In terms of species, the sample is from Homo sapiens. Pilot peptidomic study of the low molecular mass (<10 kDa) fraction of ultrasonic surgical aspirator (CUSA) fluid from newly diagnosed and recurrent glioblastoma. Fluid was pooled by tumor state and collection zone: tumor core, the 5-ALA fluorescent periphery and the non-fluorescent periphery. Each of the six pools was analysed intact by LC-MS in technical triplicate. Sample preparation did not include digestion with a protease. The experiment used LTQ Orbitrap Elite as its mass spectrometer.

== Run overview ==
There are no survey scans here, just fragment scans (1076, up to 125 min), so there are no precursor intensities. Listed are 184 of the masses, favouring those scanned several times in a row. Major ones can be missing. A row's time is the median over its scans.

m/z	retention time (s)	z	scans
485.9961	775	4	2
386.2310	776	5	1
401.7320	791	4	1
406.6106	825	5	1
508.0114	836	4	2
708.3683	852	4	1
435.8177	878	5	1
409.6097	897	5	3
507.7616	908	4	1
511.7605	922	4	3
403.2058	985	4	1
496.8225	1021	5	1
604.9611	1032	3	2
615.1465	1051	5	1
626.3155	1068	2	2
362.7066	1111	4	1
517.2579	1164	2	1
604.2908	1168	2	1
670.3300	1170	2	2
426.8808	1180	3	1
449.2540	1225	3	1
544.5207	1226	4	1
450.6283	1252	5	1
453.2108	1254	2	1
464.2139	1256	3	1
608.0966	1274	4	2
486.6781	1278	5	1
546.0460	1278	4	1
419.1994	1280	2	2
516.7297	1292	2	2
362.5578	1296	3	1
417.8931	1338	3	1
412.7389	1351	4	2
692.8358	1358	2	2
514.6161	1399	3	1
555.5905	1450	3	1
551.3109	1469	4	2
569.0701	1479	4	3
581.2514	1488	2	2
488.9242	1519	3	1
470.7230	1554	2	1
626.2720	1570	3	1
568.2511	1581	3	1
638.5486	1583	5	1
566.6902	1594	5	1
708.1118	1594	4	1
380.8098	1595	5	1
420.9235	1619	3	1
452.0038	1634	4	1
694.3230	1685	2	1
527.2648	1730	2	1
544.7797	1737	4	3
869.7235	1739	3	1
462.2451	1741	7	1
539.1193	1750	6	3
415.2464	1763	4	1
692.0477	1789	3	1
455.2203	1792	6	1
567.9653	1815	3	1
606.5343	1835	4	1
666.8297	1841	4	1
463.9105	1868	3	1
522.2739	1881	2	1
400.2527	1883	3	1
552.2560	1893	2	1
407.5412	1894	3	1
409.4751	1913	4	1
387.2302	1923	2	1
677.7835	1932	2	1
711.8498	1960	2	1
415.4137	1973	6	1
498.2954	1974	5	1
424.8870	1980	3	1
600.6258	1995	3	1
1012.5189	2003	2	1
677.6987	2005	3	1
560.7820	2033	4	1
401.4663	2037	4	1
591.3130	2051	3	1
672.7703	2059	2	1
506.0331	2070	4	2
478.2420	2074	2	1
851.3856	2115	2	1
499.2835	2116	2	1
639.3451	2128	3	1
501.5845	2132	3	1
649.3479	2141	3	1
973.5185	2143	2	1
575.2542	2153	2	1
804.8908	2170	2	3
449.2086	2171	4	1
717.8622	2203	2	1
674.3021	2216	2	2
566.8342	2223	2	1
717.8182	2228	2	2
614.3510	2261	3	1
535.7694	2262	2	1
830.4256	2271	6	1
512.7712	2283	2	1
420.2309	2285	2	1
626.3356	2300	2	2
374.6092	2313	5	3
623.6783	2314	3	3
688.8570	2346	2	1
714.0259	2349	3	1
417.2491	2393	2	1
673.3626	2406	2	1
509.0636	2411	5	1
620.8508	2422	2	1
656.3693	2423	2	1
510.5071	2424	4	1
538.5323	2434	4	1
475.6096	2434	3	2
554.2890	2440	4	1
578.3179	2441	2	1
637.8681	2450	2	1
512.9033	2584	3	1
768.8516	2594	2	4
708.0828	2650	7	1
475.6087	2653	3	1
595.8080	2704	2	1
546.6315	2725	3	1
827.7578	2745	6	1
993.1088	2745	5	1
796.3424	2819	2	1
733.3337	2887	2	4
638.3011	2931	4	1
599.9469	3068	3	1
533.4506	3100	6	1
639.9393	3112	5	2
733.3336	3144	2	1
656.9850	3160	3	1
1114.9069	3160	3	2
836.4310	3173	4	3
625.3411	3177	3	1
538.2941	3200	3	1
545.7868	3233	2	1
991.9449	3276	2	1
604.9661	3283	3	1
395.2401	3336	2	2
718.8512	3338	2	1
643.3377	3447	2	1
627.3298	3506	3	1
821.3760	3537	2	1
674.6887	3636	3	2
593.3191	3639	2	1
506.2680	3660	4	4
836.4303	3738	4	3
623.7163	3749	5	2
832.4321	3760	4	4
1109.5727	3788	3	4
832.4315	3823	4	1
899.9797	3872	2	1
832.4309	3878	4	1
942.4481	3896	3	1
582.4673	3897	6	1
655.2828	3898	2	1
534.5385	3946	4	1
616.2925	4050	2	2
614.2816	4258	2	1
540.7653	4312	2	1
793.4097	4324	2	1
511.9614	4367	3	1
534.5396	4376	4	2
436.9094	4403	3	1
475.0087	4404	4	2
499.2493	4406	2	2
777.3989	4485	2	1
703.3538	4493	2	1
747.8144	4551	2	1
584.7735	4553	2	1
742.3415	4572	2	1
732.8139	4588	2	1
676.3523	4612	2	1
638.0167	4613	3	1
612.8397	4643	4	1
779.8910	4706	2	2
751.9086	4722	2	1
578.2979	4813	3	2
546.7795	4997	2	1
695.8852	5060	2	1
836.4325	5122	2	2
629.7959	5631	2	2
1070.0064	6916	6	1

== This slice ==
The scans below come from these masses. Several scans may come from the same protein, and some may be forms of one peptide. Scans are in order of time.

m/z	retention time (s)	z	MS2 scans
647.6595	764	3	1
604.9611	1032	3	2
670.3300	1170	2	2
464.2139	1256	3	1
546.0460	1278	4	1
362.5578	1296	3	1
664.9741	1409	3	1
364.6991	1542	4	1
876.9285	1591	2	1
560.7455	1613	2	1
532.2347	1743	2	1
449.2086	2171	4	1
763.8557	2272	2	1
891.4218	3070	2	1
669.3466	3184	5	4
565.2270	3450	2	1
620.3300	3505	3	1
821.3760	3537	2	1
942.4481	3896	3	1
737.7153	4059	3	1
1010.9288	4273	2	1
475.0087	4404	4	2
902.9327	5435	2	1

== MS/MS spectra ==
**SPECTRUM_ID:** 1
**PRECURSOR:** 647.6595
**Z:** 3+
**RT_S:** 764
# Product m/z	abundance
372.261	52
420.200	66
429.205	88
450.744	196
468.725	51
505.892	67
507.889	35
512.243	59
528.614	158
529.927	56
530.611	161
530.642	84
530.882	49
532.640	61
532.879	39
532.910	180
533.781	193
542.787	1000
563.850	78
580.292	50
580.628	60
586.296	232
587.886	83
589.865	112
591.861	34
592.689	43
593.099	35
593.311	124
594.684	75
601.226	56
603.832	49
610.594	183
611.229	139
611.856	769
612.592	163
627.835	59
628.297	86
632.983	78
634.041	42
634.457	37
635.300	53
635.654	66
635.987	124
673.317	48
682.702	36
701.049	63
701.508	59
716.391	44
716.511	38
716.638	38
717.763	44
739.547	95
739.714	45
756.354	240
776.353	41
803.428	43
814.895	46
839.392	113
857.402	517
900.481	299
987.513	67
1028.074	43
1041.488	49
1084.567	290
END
Identified fragments: {"372.261": "y3", "716.391": "y6", "803.428": "y7", "900.481": "y8", "450.744": "y8²⁺", "987.513": "y9", "1084.567": "y10", "542.787": "y10²⁺", "593.311": "y11²⁺", "814.895": "y16²⁺", "586.296": "y17³⁺", "628.297": "b6", "756.354": "b8", "857.402": "b9", "429.205": "b9²⁺", "1041.488": "b11", "533.781": "y10-H2O²⁺", "839.392": "b9-H2O", "420.200": "b9-H2O²⁺", "468.725": "b10-H2O²⁺", "512.243": "b11-H2O²⁺", "776.353": "b16-H2O²⁺"}
Top hit: SPKAEDGATPSPSNETPKK (confidence 99%)
Protein: Myristoylated alanine-rich C-kinase substrate (MARCKS, P29966)

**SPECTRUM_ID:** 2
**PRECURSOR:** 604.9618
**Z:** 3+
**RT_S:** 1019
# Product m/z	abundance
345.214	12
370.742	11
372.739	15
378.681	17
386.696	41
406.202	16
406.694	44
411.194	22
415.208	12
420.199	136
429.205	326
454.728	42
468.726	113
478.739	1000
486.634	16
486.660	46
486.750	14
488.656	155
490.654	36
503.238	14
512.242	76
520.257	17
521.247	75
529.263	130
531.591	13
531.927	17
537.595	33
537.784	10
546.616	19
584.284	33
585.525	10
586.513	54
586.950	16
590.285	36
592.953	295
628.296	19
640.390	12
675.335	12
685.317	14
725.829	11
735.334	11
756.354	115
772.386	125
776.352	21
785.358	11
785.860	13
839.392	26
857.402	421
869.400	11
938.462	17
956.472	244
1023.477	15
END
Relative to scan 1, the neutral mass is about 128.09 Da lighter. The peaks in common include that scan's b6, b8, b9 and b9²⁺. Moved by the same mass, divided by the ion's charge: that scan's y7 to 675.335 (y6 here), y8 to 772.386 (y7 here), y8²⁺ to 386.696 (y7²⁺ here), y10 to 956.472 (y9 here), y10²⁺ to 478.739 (y9²⁺ here).
Identified fragments: {"345.214": "y3", "675.335": "y6", "772.386": "y7", "386.696": "y7²⁺", "956.472": "y9", "478.739": "y9²⁺", "529.263": "y10²⁺", "628.296": "b6", "685.317": "b7", "756.354": "b8", "378.681": "b8²⁺", "857.402": "b9", "429.205": "b9²⁺", "521.247": "b11²⁺", "785.358": "b16²⁺", "938.462": "y9-H2O", "520.257": "y10-H2O²⁺", "584.284": "y12-H2O²⁺", "839.392": "b9-H2O", "420.199": "b9-H2O²⁺", "468.726": "b10-H2O²⁺", "1023.477": "b11-H2O", "512.242": "b11-H2O²⁺", "725.829": "b15-H2O²⁺", "776.352": "b16-H2O²⁺", "785.860": "b16²⁺ 13C"}
Top hit: SPKAEDGATPSPSNETPK (confidence 90%)
Protein: Myristoylated alanine-rich C-kinase substrate (MARCKS, P29966)

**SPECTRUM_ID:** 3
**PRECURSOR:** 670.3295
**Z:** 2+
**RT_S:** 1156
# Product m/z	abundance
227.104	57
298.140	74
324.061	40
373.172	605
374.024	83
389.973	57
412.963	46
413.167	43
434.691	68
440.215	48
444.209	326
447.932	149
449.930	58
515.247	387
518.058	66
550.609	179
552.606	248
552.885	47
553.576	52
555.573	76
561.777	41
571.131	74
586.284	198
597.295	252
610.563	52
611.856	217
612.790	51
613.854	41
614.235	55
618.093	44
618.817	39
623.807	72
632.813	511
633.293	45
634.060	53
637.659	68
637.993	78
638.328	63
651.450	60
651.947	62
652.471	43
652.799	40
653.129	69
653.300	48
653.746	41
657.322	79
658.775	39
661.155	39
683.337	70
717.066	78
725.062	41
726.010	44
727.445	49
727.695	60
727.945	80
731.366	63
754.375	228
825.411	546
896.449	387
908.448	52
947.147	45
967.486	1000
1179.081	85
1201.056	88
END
Identified fragments: {"373.172": "y4", "444.209": "y5", "586.284": "y7", "657.322": "y8", "515.247": "b5", "683.337": "b7", "754.375": "b8", "825.411": "b9", "896.449": "b10", "967.486": "b11", "597.295": "b13²⁺", "632.813": "b14²⁺", "561.777": "y13-NH3²⁺", "440.215": "b10-NH3²⁺", "623.807": "b14-H2O²⁺", "227.104": "internal-EP", "298.140": "internal-EPA"}
Top hit: AEKGEPAAAAAPEAG (confidence 99%)
Protein: Myristoylated alanine-rich C-kinase substrate (MARCKS, P29966)

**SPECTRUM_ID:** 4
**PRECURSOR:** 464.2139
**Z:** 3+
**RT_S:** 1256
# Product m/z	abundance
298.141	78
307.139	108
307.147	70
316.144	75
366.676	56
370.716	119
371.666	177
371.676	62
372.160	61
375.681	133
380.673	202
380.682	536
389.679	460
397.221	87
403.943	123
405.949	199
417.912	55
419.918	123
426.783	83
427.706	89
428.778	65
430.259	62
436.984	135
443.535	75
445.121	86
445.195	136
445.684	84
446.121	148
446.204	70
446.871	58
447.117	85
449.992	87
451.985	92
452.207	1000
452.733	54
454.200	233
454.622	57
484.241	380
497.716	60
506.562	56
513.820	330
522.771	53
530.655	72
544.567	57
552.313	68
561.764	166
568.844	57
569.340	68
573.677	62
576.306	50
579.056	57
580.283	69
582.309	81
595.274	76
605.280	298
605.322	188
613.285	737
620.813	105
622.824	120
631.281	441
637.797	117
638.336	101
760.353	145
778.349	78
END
Identified fragments: {"484.241": "y4", "613.285": "y5", "307.147": "y5²⁺", "760.353": "y6", "380.682": "y6²⁺", "631.281": "b6", "316.144": "b6²⁺", "778.349": "b7", "389.679": "b7²⁺", "454.200": "b8²⁺", "497.716": "b9²⁺", "561.764": "b10²⁺", "605.280": "b11²⁺", "595.274": "y5-H2O", "298.141": "y5-H2O²⁺", "371.676": "y6-H2O²⁺", "307.139": "b6-H2O²⁺", "380.673": "b7-H2O²⁺", "445.195": "b8-H2O²⁺", "445.684": "b8-NH3²⁺"}
Top hit: NRGDSTFESKSY (confidence 99%)
Protein: Fibrinogen alpha chain (FGA, P02671)

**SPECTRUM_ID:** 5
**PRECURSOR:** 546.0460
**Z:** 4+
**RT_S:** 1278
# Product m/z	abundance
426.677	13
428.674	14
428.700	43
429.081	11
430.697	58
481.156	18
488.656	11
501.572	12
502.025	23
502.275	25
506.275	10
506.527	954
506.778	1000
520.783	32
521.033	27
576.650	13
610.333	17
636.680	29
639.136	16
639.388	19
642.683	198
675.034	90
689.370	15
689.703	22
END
Identified fragments: {"576.650": "y17³⁺", "610.333": "y18³⁺", "642.683": "y19³⁺", "675.034": "y20³⁺", "506.527": "y20⁴⁺", "520.783": "y21⁴⁺", "689.370": "b21³⁺", "502.275": "y11-NH3²⁺", "506.778": "y20⁴⁺ 13C", "521.033": "y21⁴⁺ 13C", "689.703": "b21³⁺ 13C"}
Top hit: TGPPTTQQPRPSGPGPAGRPKP (confidence 60%)
Protein: Synapsin-1 (SYN1, P17600), if the peptide is right

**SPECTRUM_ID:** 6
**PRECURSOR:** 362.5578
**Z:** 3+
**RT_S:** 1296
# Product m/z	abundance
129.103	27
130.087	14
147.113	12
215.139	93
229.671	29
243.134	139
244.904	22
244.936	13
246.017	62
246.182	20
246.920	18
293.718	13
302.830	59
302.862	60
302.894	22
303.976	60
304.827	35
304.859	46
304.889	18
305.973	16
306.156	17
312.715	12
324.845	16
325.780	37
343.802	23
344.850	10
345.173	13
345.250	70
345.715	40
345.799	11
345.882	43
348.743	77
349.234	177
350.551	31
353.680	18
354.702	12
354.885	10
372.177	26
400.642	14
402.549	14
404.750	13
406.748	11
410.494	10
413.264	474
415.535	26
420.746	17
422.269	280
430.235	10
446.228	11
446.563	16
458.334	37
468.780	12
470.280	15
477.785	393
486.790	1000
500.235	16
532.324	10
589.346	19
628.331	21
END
Identified fragments: {"147.113": "y1", "246.182": "y2", "345.250": "y3", "458.334": "y4", "229.671": "y4²⁺", "293.718": "y5²⁺", "422.269": "y7²⁺", "486.790": "y8²⁺", "243.134": "b2", "372.177": "b3", "500.235": "b4", "628.331": "b5", "420.746": "b7²⁺", "470.280": "b8²⁺", "129.103": "y1-H2O", "130.087": "y1-NH3", "349.234": "y6-NH3²⁺", "413.264": "y7-H2O²⁺", "477.785": "y8-H2O²⁺", "306.156": "b5-NH3²⁺", "215.139": "a2"}
Top hit: IEEQKIVVK (confidence 99%)
Protein: Large ribosomal subunit protein eL34 (RPL34, P49207)

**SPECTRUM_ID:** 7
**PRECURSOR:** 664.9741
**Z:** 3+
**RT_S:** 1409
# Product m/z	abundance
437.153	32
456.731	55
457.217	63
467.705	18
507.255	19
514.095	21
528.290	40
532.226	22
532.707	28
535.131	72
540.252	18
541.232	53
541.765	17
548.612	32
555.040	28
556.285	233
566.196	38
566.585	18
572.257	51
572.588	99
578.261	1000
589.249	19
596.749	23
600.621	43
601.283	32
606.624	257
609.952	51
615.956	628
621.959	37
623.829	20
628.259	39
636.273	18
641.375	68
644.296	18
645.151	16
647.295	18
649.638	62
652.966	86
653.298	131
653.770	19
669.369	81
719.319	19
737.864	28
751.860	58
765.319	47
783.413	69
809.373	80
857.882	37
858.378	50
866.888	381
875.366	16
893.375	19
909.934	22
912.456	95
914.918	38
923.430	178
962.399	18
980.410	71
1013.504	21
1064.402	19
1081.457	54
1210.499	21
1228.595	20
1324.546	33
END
Identified fragments: {"628.259": "y5", "765.319": "y6", "893.375": "y7", "980.410": "y8", "1081.457": "y9", "541.232": "y9²⁺", "1210.499": "y10", "1324.546": "y11", "719.319": "y12²⁺", "457.217": "b4", "556.285": "b5", "669.369": "b6", "783.413": "b7", "912.456": "b8", "456.731": "b8²⁺", "1013.504": "b9", "507.255": "b9²⁺", "1228.595": "b11", "751.860": "b13²⁺", "809.373": "b14²⁺", "866.888": "b15²⁺", "923.430": "b16²⁺", "875.366": "y7-H2O", "962.399": "y8-H2O", "532.226": "y9-H2O²⁺", "596.749": "y10-H2O²⁺", "653.770": "y11-H2O²⁺", "541.765": "b10-H2O²⁺", "857.882": "b15-H2O²⁺", "858.378": "b15-NH3²⁺", "914.918": "b16-NH3²⁺", "528.290": "a5", "641.375": "a6"}
Top hit: RDGQVINETSQHHDDLE (confidence 99%)
Protein: Vimentin (VIM, P08670)

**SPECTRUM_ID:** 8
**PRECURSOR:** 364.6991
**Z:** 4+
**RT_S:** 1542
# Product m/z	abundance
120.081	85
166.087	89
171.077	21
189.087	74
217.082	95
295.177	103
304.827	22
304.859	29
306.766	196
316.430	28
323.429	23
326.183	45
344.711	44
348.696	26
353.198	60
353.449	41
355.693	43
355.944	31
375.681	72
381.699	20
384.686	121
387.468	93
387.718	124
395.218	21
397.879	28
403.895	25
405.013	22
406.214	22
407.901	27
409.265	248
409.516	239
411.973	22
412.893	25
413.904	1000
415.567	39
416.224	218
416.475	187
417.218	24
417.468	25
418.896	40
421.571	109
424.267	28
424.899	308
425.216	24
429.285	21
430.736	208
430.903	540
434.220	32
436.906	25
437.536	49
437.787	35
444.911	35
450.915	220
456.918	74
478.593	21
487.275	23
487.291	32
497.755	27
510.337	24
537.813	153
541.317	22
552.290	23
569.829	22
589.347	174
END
Identified fragments: {"166.087": "y1", "589.347": "y5", "295.177": "y5²⁺", "344.711": "y6²⁺", "541.317": "y10²⁺", "569.829": "y11²⁺", "413.904": "y12³⁺", "456.918": "y13³⁺", "217.082": "b2", "384.686": "b8²⁺", "434.220": "b9²⁺", "397.879": "b12³⁺", "430.903": "b13³⁺", "375.681": "b8-H2O²⁺", "425.216": "b9-H2O²⁺", "552.290": "b11-NH3²⁺", "189.087": "a2", "424.267": "internal-VPRA", "120.081": "imm(F)"}
Top hit: SETGAGKHVPRAVF (confidence 99%)
Protein: Tubulin alpha-1A chain (TUBA1A, Q71U36) (or a close relative)

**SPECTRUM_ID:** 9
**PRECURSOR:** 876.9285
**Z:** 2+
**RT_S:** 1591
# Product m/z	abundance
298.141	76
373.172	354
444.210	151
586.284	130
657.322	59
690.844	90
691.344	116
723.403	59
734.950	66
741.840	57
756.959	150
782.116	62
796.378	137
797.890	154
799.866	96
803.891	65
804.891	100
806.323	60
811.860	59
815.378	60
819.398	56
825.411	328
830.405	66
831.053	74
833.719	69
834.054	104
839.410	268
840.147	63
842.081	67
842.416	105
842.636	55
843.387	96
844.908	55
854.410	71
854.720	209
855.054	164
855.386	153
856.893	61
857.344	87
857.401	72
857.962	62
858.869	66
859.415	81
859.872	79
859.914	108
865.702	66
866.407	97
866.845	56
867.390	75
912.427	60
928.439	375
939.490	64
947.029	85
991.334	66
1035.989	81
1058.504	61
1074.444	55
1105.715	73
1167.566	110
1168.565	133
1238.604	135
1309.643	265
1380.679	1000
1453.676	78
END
Against scan 3, the neutral mass is about 413.20 Da heavier. Recurring here: scan 3's y4, y5, y7 and y8. Moved by the same mass: scan 3's b5 to 928.439 (b10 here), b8 to 1167.566 (b13 here), b9 to 1238.604 (b14 here), b10 to 1309.643 (b15 here), b11 to 1380.679 (b16 here).
Identified fragments: {"373.172": "y4", "444.210": "y5", "586.284": "y7", "657.322": "y8", "825.411": "y10", "797.890": "y18²⁺", "928.439": "b10", "1167.566": "b13", "1238.604": "b14", "1309.643": "b15", "1380.679": "b16", "690.844": "b16²⁺", "803.891": "b18²⁺", "839.410": "b19²⁺", "830.405": "b19-H2O²⁺", "298.141": "internal-EPA", "691.344": "b16²⁺ 13C", "1168.565": "b13 13C"}
Top hit: ASPSAAEKGEPAAAAAPEAG (confidence 90%)
Protein: Myristoylated alanine-rich C-kinase substrate (MARCKS, P29966)

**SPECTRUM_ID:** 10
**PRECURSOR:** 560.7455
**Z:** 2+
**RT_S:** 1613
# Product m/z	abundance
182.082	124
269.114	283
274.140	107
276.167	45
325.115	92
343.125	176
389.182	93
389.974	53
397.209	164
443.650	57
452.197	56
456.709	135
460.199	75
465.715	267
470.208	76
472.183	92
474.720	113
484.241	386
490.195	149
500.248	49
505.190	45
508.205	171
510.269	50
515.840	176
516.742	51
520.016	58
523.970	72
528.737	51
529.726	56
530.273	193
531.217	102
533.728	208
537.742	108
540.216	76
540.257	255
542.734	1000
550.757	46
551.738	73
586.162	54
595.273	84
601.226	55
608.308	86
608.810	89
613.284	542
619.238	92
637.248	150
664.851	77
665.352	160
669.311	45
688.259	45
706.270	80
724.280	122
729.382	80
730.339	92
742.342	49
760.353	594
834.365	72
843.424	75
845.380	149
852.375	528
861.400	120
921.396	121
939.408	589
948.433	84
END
Against scan 4, the neutral mass is about 270.14 Da lighter. Shared peaks include that scan's y4, y5 and y6. Shifted by that mass, divided by the ion's charge: that scan's b7 to 508.205 (b5 here), b11²⁺ to 470.208 (b9²⁺ here).
Identified fragments: {"182.082": "y1", "269.114": "y2", "397.209": "y3", "484.241": "y4", "613.284": "y5", "760.353": "y6", "861.400": "y7", "948.433": "y8", "474.720": "y8²⁺", "508.205": "b5", "637.248": "b6", "724.280": "b7", "852.375": "b8", "939.408": "b9", "470.208": "b9²⁺", "595.273": "y5-H2O", "742.342": "y6-H2O", "465.715": "y8-H2O²⁺", "343.125": "b4-H2O", "490.195": "b5-H2O", "619.238": "b6-H2O", "706.270": "b7-H2O", "834.365": "b8-H2O", "921.396": "b9-H2O", "551.738": "parent-H2O²⁺"}
Top hit: GDSTFESKSY (confidence 99%)
Protein: Fibrinogen alpha chain (FGA, P02671)

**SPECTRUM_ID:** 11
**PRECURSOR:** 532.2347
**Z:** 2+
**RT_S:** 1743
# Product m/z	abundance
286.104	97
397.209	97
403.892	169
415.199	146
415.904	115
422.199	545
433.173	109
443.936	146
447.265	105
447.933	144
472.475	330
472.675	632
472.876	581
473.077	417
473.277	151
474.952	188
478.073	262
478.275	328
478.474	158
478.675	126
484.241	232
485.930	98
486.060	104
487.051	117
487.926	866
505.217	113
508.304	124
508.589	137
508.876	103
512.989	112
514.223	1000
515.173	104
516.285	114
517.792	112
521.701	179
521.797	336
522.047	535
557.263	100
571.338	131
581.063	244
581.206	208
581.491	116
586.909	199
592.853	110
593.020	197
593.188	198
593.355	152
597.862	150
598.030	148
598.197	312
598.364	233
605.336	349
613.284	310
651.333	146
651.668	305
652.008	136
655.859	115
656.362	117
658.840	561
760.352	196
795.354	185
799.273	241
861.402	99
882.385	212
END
Compared with scan 10, this peptide measures about 57.02 Da lighter. Recurring here: that scan's y3, y4, y5, y6 and y7. Shifted by that mass: scan 10's b8 to 795.354 (b7 here), b9 to 882.385 (b8 here).
Identified fragments: {"397.209": "y3", "484.241": "y4", "613.284": "y5", "760.352": "y6", "861.402": "y7", "795.354": "b7", "882.385": "b8", "422.199": "y7-H2O²⁺", "286.104": "b3-H2O", "433.173": "b4-H2O"}
Top hit: DSTFESKSY (confidence 90%)
Protein: Fibrinogen alpha chain (FGA, P02671)

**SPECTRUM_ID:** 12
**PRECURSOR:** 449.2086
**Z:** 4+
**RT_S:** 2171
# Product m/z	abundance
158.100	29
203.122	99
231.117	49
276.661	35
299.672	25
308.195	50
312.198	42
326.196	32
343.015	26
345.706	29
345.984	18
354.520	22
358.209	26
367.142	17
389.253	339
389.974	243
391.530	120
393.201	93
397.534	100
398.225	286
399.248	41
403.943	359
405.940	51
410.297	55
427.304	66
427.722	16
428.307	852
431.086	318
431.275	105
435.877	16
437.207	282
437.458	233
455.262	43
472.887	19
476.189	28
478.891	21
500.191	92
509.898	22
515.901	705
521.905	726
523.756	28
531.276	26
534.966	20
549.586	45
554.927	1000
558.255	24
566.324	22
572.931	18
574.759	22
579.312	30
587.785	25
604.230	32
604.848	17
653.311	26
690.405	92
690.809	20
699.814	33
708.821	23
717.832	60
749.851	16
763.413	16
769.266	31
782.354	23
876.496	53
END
Identified fragments: {"398.225": "y6²⁺", "531.276": "y8²⁺", "354.520": "y8³⁺", "397.534": "y9³⁺", "653.311": "y10²⁺", "435.877": "y10³⁺", "717.832": "y11²⁺", "478.891": "y11³⁺", "782.354": "y12²⁺", "521.905": "y12³⁺", "554.927": "y13³⁺", "231.117": "b2", "604.230": "b5", "500.191": "b8²⁺", "708.821": "y11-H2O²⁺", "203.122": "a2"}
Top hit: MVEEDEHEPKFEKF (confidence 99%)
Protein: Spectrin alpha chain, erythrocytic 1 (SPTA1, P02549)

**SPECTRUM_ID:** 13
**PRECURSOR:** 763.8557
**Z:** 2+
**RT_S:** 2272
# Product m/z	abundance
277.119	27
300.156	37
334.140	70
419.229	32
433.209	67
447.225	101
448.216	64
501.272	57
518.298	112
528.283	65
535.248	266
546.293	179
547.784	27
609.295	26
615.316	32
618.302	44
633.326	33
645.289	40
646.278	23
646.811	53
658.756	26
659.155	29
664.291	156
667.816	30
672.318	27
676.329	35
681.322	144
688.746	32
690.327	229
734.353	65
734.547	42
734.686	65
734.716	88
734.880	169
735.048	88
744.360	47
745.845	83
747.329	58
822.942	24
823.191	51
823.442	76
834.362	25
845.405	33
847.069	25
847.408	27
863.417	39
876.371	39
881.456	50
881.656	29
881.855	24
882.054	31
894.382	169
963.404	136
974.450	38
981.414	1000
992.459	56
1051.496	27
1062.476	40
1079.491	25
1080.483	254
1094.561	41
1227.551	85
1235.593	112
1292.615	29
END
Identified fragments: {"448.216": "y4", "535.248": "y5", "664.291": "y6", "894.382": "y8", "981.414": "y9", "1080.483": "y10", "1227.551": "y11", "300.156": "b3", "447.225": "b4", "546.293": "b5", "633.326": "b6", "863.417": "b8", "992.459": "b9", "1079.491": "b10", "1235.593": "b11", "618.302": "b11²⁺", "1292.615": "b12", "646.811": "b12²⁺", "690.327": "b13²⁺", "646.278": "y6-H2O", "747.329": "y7-H2O", "876.371": "y8-H2O", "963.404": "y9-H2O", "1062.476": "y10-H2O", "528.283": "b5-H2O", "615.316": "b6-H2O", "744.360": "b7-H2O", "845.405": "b8-H2O", "974.450": "b9-H2O", "609.295": "b11-H2O²⁺", "681.322": "b13-H2O²⁺", "419.229": "a4", "518.298": "a5", "1051.496": "a10", "277.119": "internal-EF", "334.140": "internal-GEF", "433.209": "internal-GEFV"}
Top hit: LGEFVSETESRGSE (confidence 99%)
Protein: Fibrinogen alpha chain (FGA, P02671)

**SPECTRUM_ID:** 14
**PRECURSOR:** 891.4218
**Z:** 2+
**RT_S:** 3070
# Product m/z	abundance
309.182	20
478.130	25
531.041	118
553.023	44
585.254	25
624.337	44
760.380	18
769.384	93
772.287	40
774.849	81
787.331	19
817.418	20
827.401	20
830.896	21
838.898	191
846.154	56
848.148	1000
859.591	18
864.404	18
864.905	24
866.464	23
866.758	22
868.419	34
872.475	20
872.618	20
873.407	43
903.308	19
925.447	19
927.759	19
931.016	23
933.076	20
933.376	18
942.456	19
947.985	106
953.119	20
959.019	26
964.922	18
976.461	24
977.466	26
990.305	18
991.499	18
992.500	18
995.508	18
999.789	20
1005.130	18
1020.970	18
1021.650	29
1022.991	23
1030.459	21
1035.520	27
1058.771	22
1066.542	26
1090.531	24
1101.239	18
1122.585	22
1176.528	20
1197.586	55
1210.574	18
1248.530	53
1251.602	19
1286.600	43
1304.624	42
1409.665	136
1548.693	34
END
Identified fragments: {"624.337": "y5", "866.464": "y7", "995.508": "y8", "1066.542": "y9", "1197.586": "y10", "1409.665": "y12", "769.384": "y13²⁺", "585.254": "b5", "787.331": "b7", "1286.600": "b11", "1548.693": "b13", "774.849": "b13²⁺", "838.898": "b14²⁺", "760.380": "y13-H2O²⁺"}
Top hit: (+42.01)-SDKPDMAEIEKFDKS (confidence 99%)
Protein: Thymosin beta-4 (TMSB4X, P62328)

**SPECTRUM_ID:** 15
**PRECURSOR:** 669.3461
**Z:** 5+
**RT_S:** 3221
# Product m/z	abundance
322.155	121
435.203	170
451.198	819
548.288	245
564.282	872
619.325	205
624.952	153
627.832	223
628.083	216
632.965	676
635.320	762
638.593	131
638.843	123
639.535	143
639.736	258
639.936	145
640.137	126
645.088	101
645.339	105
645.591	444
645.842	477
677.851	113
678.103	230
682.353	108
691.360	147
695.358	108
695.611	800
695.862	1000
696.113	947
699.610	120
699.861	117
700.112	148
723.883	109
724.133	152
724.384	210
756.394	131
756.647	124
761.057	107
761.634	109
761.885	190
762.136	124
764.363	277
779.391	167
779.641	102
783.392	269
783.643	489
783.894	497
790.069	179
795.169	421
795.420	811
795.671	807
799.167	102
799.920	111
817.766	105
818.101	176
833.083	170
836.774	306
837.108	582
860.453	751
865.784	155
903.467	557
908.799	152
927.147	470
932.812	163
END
Identified fragments: -
Top hit: unidentified

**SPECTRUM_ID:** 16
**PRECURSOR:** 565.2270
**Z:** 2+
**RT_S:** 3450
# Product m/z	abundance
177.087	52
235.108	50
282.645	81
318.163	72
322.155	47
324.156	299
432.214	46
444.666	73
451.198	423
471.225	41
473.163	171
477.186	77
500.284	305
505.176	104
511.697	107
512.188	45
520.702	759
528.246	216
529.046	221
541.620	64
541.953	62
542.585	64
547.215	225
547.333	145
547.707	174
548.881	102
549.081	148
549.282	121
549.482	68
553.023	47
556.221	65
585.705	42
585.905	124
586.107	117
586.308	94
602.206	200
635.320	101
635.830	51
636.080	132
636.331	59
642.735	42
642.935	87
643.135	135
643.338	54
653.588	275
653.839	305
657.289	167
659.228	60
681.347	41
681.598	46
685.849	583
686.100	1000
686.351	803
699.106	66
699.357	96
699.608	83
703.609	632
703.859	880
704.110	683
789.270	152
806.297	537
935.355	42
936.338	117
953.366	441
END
Identified fragments: {"177.087": "y2", "324.156": "y3", "471.225": "y4", "528.246": "y5", "657.289": "y6", "473.163": "b4", "602.206": "b5", "659.228": "b6", "806.297": "b7", "953.366": "b8", "789.270": "b7-NH3", "935.355": "b8-H2O", "936.338": "b8-NH3", "556.221": "parent-H2O²⁺"}
Top hit: NDNEEGFFSA (confidence 99%)
Protein: Fibrinogen beta chain (FGB, P02675)

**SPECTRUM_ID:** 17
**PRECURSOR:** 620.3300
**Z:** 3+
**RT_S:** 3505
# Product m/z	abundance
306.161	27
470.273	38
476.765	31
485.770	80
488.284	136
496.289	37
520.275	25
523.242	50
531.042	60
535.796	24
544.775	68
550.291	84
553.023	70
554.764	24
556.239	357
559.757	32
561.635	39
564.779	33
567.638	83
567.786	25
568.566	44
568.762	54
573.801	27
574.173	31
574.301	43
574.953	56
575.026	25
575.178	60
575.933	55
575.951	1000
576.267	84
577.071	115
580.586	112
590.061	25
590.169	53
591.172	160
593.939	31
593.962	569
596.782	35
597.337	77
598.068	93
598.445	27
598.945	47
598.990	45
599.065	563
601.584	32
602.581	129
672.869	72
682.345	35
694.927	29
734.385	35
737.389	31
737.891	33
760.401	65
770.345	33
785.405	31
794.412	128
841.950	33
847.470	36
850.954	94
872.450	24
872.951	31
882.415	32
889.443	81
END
Identified fragments: {"496.289": "y4", "597.337": "y5", "760.401": "y6", "889.443": "y7", "573.801": "y9²⁺", "672.869": "y11²⁺", "737.389": "y12²⁺", "794.412": "y13²⁺", "850.954": "y14²⁺", "567.638": "y14³⁺", "485.770": "b9²⁺", "550.291": "b10²⁺", "682.345": "b12²⁺", "785.405": "y13-H2O²⁺", "841.950": "y14-H2O²⁺", "476.765": "b9-H2O²⁺", "737.891": "y12²⁺ 13C"}
Top hit: SAINEVVTREYTINIH (confidence 99%)
Protein: Large ribosomal subunit protein eL31 (RPL31, P62899)

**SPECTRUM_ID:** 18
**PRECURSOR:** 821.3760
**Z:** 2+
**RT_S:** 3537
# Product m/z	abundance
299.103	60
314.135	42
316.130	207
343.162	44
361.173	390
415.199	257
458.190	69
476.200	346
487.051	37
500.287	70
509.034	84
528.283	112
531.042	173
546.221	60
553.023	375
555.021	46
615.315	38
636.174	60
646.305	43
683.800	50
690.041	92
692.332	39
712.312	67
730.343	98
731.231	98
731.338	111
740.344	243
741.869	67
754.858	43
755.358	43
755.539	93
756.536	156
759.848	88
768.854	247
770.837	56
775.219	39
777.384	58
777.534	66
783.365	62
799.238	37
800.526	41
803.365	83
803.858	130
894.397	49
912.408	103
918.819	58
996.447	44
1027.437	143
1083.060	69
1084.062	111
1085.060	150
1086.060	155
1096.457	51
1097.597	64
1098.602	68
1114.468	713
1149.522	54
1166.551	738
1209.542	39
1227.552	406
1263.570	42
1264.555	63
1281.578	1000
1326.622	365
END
Identified fragments: {"361.173": "y4", "476.200": "y5", "646.305": "y7", "783.365": "y8", "912.408": "y9", "1027.437": "y10", "1114.468": "y11", "1227.552": "y12", "1326.622": "y13", "316.130": "b2", "415.199": "b3", "528.283": "b4", "615.315": "b5", "730.343": "b6", "996.447": "b8", "1166.551": "b10", "1281.578": "b11", "740.344": "b13²⁺", "768.854": "b14²⁺", "343.162": "y4-H2O", "458.190": "y5-H2O", "894.397": "y9-H2O", "1096.457": "y11-H2O", "1209.542": "y12-H2O", "1263.570": "b11-H2O", "731.338": "b13-H2O²⁺", "759.848": "b14-H2O²⁺", "500.287": "a4", "314.135": "internal-DPT"}
Top hit: WEVISDEHGIDPTGS (confidence 99%)
Protein: Tubulin beta-2A chain (TUBB2A, Q13885) (or a close relative)

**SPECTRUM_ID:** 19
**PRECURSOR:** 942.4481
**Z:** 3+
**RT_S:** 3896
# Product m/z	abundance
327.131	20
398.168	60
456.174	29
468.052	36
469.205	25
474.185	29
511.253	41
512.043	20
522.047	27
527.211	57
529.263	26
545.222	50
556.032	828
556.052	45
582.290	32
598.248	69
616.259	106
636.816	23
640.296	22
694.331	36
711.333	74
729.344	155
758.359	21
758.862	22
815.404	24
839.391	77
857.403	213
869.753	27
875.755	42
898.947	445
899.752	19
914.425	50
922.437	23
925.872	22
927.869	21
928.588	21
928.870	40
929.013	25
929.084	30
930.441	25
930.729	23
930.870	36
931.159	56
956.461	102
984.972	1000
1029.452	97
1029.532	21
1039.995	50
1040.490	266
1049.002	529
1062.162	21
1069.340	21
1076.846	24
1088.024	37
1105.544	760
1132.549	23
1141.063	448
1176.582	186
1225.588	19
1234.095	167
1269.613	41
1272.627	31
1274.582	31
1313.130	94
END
Identified fragments: {"1049.002": "y17²⁺", "1105.544": "y18²⁺", "1141.063": "y19²⁺", "1176.582": "y20²⁺", "474.185": "b4", "545.222": "b5", "616.259": "b6", "729.344": "b7", "1039.995": "y17-H2O²⁺", "1040.490": "y17-NH3²⁺", "1132.549": "y19-NH3²⁺", "456.174": "b4-H2O", "527.211": "b5-H2O", "598.248": "b6-H2O", "711.333": "b7-H2O"}
Top hit: EDQTAALMAHLFEM(+15.99)GFCDRQLNLR (confidence 50%); alternatively EDQTAALM(+15.99)AHLFEMGFCDRQLNLR (confidence 10%)
Protein: Next to BRCA1 gene 1 protein (NBR1, Q14596), if the peptide is right

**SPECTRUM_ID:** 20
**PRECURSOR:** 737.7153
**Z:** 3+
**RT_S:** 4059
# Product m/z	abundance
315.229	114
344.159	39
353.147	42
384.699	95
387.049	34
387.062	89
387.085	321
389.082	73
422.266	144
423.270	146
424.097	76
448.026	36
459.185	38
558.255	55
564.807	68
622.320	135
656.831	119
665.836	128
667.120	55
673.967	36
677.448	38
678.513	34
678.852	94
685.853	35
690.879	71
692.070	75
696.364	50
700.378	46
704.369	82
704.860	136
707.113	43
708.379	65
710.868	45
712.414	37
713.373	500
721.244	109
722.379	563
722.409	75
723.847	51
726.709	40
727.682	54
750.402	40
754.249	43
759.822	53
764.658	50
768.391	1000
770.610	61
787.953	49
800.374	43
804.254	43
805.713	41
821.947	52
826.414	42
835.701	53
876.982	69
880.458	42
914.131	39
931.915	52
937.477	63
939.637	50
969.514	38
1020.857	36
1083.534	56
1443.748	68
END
Identified fragments: {"344.159": "y3", "459.185": "y4", "558.255": "y5", "768.391": "y7", "384.699": "y7²⁺", "1083.534": "y10", "564.807": "b10²⁺", "622.320": "b11²⁺", "665.836": "b12²⁺", "1443.748": "b13", "722.379": "b13²⁺", "876.982": "b16²⁺", "656.831": "b12-H2O²⁺", "713.373": "b13-H2O²⁺"}
Top hit: SSLNLRETNLDSLPLVDTHS (confidence 90%)
Protein: Vimentin (VIM, P08670)

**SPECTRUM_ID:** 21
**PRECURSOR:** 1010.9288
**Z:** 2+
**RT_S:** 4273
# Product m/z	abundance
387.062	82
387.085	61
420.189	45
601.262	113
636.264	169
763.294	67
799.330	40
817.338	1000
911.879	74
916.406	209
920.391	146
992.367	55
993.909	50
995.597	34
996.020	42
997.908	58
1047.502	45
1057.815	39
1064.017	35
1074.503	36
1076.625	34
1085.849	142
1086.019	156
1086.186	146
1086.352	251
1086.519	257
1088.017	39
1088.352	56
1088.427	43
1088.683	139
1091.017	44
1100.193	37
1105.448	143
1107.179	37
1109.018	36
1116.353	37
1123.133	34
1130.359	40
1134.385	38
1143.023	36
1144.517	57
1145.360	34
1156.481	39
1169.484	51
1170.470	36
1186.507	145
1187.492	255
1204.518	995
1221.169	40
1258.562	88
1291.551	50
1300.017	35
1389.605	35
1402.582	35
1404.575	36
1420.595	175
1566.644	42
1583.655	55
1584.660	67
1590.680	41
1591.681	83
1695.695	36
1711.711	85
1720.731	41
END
Identified fragments: {"601.262": "y4", "817.338": "y6", "916.406": "y7", "1144.517": "y9", "1258.562": "y10", "1389.605": "y11", "1590.680": "y13", "763.294": "b7", "992.367": "b9", "1105.448": "b10", "1204.518": "b11", "1291.551": "b12", "1420.595": "b13", "1583.655": "b14", "1711.711": "b15", "420.189": "y3-H2O", "799.330": "y6-H2O", "1088.427": "b10-NH3", "1186.507": "b11-H2O", "1187.492": "b11-NH3", "1402.582": "b13-H2O", "1584.660": "b14 13C"}
Top hit: TEAESNMNDLVSEYQQY (confidence 99%)
Protein: Tubulin beta chain (TUBB, P07437) (or a close relative)

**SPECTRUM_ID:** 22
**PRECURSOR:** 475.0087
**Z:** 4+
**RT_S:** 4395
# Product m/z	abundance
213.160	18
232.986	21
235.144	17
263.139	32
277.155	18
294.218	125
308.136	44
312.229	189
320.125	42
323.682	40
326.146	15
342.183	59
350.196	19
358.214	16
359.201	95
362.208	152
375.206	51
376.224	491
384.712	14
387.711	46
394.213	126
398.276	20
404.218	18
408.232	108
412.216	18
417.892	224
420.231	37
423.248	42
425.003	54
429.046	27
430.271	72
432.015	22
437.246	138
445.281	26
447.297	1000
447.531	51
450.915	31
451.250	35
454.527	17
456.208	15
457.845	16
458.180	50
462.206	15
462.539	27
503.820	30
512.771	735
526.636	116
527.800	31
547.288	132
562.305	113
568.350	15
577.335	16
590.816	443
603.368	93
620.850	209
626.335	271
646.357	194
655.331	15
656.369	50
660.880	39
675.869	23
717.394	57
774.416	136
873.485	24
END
Identified fragments: {"562.305": "y9²⁺", "375.206": "y9³⁺", "590.816": "y10²⁺", "394.213": "y10³⁺", "626.335": "y11²⁺", "417.892": "y11³⁺", "675.869": "y12²⁺", "450.915": "y12³⁺", "547.288": "b5", "646.357": "b6", "323.682": "b6²⁺", "717.394": "b7", "359.201": "b7²⁺", "774.416": "b8", "387.711": "b8²⁺", "350.196": "b7-H2O²⁺", "451.250": "y12³⁺ 13C"}
Top hit: DKGVFVAGYESLKKNEI (confidence 90%)

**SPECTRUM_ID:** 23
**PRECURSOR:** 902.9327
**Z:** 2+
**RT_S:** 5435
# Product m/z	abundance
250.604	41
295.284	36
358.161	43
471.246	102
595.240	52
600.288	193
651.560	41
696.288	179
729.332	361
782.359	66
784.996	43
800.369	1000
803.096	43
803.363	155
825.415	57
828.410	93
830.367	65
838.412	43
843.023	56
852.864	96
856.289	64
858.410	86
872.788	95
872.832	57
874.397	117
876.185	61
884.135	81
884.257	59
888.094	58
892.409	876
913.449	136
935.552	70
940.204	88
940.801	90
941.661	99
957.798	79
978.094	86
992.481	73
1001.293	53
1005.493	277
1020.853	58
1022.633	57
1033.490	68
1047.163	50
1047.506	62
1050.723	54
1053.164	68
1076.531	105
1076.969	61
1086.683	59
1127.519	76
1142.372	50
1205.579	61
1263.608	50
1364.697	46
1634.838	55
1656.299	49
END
Identified fragments: {"595.240": "y6", "696.288": "y7", "892.409": "y9", "1005.493": "y10", "1076.531": "y11", "1205.579": "y12", "358.161": "b3", "471.246": "b4", "600.288": "b5", "729.332": "b6", "800.369": "b7", "913.449": "b8", "828.410": "y9-CH4SO", "874.397": "y9-H2O", "782.359": "b7-H2O", "1364.697": "b13-H2O"}
Top hit: (+42.01)-SVELEEALPVTTAEGM(+15.99)A (confidence 99%)
Protein: Histone H1.10 (H1-10, Q92522)

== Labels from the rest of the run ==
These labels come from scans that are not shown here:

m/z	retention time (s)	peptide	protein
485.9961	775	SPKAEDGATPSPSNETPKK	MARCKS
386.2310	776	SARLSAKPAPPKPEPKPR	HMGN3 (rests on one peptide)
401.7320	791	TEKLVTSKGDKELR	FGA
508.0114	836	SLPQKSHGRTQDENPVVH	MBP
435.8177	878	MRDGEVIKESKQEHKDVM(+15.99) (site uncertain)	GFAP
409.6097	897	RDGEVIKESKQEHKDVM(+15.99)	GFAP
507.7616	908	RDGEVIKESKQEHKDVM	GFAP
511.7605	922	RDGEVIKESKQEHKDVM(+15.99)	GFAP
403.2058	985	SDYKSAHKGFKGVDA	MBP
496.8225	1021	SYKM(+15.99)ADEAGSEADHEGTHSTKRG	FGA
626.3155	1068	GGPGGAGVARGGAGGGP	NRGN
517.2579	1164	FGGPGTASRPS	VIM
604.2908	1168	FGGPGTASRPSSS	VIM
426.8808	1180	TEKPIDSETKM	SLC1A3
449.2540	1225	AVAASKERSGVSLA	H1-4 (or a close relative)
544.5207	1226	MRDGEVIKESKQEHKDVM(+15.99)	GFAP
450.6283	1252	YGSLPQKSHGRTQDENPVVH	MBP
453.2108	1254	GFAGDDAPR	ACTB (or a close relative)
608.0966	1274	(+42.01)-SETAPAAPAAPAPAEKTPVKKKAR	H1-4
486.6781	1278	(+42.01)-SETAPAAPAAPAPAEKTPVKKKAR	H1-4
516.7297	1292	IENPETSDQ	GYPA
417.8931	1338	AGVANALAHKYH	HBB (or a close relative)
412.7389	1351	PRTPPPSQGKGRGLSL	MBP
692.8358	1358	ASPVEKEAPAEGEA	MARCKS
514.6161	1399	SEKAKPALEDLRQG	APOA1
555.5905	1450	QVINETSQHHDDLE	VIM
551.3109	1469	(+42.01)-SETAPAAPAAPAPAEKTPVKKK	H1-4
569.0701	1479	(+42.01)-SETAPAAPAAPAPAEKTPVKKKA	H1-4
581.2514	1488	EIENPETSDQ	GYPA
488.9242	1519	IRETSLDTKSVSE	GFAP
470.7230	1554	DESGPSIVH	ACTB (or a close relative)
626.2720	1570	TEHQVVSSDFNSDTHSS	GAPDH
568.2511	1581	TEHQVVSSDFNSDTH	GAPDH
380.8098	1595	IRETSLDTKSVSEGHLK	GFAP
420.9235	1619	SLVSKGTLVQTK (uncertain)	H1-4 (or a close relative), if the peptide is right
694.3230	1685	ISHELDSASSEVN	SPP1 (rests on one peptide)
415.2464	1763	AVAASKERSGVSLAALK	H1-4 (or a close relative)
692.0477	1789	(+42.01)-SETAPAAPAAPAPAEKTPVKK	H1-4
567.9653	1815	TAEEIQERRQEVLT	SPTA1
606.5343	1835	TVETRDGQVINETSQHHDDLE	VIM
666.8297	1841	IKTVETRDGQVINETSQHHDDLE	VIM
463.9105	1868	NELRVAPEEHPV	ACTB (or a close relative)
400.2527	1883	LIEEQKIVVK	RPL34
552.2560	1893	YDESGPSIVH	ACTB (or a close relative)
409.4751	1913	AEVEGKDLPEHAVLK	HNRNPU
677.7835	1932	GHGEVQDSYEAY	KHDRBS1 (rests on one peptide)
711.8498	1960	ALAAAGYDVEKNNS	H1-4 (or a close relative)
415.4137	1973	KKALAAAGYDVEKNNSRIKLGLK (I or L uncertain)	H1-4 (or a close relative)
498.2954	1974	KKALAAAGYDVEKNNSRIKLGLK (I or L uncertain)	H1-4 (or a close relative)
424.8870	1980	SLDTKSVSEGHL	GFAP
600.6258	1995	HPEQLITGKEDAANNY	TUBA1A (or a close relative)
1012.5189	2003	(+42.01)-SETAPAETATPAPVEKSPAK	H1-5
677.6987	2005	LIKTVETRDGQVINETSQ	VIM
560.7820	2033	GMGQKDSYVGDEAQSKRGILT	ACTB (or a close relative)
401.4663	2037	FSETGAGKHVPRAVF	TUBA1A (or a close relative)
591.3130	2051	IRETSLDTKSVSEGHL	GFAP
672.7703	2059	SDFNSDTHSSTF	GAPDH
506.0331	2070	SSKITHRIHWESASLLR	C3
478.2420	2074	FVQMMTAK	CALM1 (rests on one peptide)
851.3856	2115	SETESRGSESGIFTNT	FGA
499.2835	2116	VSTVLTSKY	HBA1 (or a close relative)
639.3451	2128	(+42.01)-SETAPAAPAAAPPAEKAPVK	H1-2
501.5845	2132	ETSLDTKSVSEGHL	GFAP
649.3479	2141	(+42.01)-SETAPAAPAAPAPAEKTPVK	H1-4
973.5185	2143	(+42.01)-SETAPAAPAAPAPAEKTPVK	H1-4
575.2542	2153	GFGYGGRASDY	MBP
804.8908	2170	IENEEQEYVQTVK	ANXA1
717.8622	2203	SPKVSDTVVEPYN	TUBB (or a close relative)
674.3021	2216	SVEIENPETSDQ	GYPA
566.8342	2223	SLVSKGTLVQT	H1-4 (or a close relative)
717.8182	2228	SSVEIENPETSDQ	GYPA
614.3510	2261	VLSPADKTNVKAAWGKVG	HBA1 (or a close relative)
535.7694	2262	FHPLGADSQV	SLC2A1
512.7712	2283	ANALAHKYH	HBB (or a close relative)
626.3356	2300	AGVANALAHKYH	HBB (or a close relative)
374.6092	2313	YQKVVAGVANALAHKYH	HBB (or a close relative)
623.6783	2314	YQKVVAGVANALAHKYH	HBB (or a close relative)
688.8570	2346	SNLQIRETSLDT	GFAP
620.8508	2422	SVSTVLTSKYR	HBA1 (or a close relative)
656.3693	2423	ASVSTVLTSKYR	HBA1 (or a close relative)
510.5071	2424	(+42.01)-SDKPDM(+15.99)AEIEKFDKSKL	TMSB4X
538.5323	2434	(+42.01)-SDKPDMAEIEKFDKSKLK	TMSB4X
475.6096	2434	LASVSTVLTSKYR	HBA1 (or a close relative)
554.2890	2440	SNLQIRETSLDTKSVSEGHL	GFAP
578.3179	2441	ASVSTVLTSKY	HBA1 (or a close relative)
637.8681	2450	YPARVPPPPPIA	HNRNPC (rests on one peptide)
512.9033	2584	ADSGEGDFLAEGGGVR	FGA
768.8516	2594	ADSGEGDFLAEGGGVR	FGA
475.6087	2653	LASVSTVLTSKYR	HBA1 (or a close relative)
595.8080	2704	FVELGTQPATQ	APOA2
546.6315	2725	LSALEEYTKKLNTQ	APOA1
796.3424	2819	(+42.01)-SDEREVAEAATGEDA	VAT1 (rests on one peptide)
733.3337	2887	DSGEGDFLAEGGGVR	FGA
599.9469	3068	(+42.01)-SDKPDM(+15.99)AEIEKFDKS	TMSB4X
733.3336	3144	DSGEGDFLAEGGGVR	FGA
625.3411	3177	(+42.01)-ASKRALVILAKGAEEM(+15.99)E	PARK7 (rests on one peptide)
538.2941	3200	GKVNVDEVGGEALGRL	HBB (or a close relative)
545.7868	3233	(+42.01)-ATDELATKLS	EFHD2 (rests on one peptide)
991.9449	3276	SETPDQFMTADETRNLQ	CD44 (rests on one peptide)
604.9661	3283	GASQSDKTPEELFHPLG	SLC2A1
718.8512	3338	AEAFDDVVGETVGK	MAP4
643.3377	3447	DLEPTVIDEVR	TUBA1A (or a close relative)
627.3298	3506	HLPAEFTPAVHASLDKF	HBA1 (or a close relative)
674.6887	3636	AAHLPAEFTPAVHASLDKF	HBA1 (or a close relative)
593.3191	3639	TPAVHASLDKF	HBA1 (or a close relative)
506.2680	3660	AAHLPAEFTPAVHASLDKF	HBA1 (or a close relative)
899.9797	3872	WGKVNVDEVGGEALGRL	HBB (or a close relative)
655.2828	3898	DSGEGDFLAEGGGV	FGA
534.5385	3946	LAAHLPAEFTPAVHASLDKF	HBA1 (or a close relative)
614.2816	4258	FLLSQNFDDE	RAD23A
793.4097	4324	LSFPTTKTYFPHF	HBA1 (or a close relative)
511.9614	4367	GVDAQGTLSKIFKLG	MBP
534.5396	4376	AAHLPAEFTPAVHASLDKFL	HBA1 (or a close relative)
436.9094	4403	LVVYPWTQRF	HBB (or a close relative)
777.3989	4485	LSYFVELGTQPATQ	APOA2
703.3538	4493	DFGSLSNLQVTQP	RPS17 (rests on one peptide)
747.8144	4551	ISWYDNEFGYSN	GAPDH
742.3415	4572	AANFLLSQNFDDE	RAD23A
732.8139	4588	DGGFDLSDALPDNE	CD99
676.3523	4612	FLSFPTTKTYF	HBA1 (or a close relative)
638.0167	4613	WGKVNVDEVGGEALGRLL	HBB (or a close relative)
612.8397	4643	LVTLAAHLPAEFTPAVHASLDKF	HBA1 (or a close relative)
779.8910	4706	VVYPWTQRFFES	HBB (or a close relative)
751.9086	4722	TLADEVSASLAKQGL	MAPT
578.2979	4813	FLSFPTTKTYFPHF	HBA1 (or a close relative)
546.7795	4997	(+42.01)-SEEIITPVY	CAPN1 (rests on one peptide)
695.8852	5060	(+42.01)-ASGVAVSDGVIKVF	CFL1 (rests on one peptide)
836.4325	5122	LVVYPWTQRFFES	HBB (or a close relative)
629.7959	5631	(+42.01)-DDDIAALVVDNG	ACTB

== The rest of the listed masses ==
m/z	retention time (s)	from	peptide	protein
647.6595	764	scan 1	SPKAEDGATPSPSNETPKK	MARCKS
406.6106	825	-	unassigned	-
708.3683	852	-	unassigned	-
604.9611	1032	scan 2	SPKAEDGATPSPSNETPK	MARCKS
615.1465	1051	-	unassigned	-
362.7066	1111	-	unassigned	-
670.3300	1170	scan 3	AEKGEPAAAAAPEAG	MARCKS
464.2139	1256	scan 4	NRGDSTFESKSY	FGA
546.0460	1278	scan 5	TGPPTTQQPRPSGPGPAGRPKP (uncertain)	SYN1, if the peptide is right
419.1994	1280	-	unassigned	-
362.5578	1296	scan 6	IEEQKIVVK	RPL34
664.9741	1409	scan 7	RDGQVINETSQHHDDLE	VIM
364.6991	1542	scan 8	SETGAGKHVPRAVF	TUBA1A (or a close relative)
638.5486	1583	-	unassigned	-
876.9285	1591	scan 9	ASPSAAEKGEPAAAAAPEAG	MARCKS
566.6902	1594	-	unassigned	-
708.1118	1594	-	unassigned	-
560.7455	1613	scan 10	GDSTFESKSY	FGA
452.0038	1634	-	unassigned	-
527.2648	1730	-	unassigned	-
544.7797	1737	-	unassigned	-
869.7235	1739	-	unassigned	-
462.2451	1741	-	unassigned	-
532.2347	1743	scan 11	DSTFESKSY	FGA
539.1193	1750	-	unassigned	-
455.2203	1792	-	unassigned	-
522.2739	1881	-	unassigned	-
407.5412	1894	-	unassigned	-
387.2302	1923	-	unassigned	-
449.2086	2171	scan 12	MVEEDEHEPKFEKF	SPTA1
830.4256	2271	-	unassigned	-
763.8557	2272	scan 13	LGEFVSETESRGSE	FGA
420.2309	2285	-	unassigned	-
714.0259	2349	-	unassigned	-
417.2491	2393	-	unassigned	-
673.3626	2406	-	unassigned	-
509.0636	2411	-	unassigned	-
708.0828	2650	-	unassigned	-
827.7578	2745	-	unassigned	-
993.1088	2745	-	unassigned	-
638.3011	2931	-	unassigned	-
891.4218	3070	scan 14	(+42.01)-SDKPDMAEIEKFDKS	TMSB4X
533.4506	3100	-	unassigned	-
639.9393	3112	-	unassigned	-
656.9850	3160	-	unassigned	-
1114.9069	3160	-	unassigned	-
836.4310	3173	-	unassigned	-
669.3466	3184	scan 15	unassigned	-
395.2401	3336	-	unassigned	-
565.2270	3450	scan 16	NDNEEGFFSA	FGB
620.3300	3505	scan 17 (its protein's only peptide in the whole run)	SAINEVVTREYTINIH	RPL31 (rests on one peptide)
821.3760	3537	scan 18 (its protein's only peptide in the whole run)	WEVISDEHGIDPTGS	TUBB2A (or a close relative) (rests on one peptide)
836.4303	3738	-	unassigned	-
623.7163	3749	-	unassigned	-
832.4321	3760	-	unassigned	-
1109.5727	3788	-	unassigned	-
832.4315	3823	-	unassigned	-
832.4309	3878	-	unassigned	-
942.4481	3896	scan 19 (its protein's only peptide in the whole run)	EDQTAALMAHLFEM(+15.99)GFCDRQLNLR (uncertain)	NBR1, if the peptide is right (rests on one peptide)
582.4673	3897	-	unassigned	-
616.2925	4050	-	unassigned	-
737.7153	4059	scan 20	SSLNLRETNLDSLPLVDTHS	VIM
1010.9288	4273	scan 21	TEAESNMNDLVSEYQQY	TUBB (or a close relative)
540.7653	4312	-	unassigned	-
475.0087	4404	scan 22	DKGVFVAGYESLKKNEI	-
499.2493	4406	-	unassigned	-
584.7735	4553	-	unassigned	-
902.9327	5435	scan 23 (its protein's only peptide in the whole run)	(+42.01)-SVELEEALPVTTAEGM(+15.99)A	H1-10 (rests on one peptide)
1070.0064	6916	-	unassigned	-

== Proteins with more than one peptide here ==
- Scans 1, 2, 3 and 9: 4 peptides of Myristoylated alanine-rich C-kinase substrate (MARCKS, P29966). These scans cover residues 80-99 and 135-153 of its 332 residues.
- Scans 4, 10, 11 and 13: 4 peptides of Fibrinogen alpha chain (FGA, P02671). These scans cover residues 537-550 and 590-601 of its 866 residues.
- Scans 7 and 20: 2 peptides of Vimentin (VIM, P08670). These scans cover residues 419-438 and 450-466 of its 466 residues.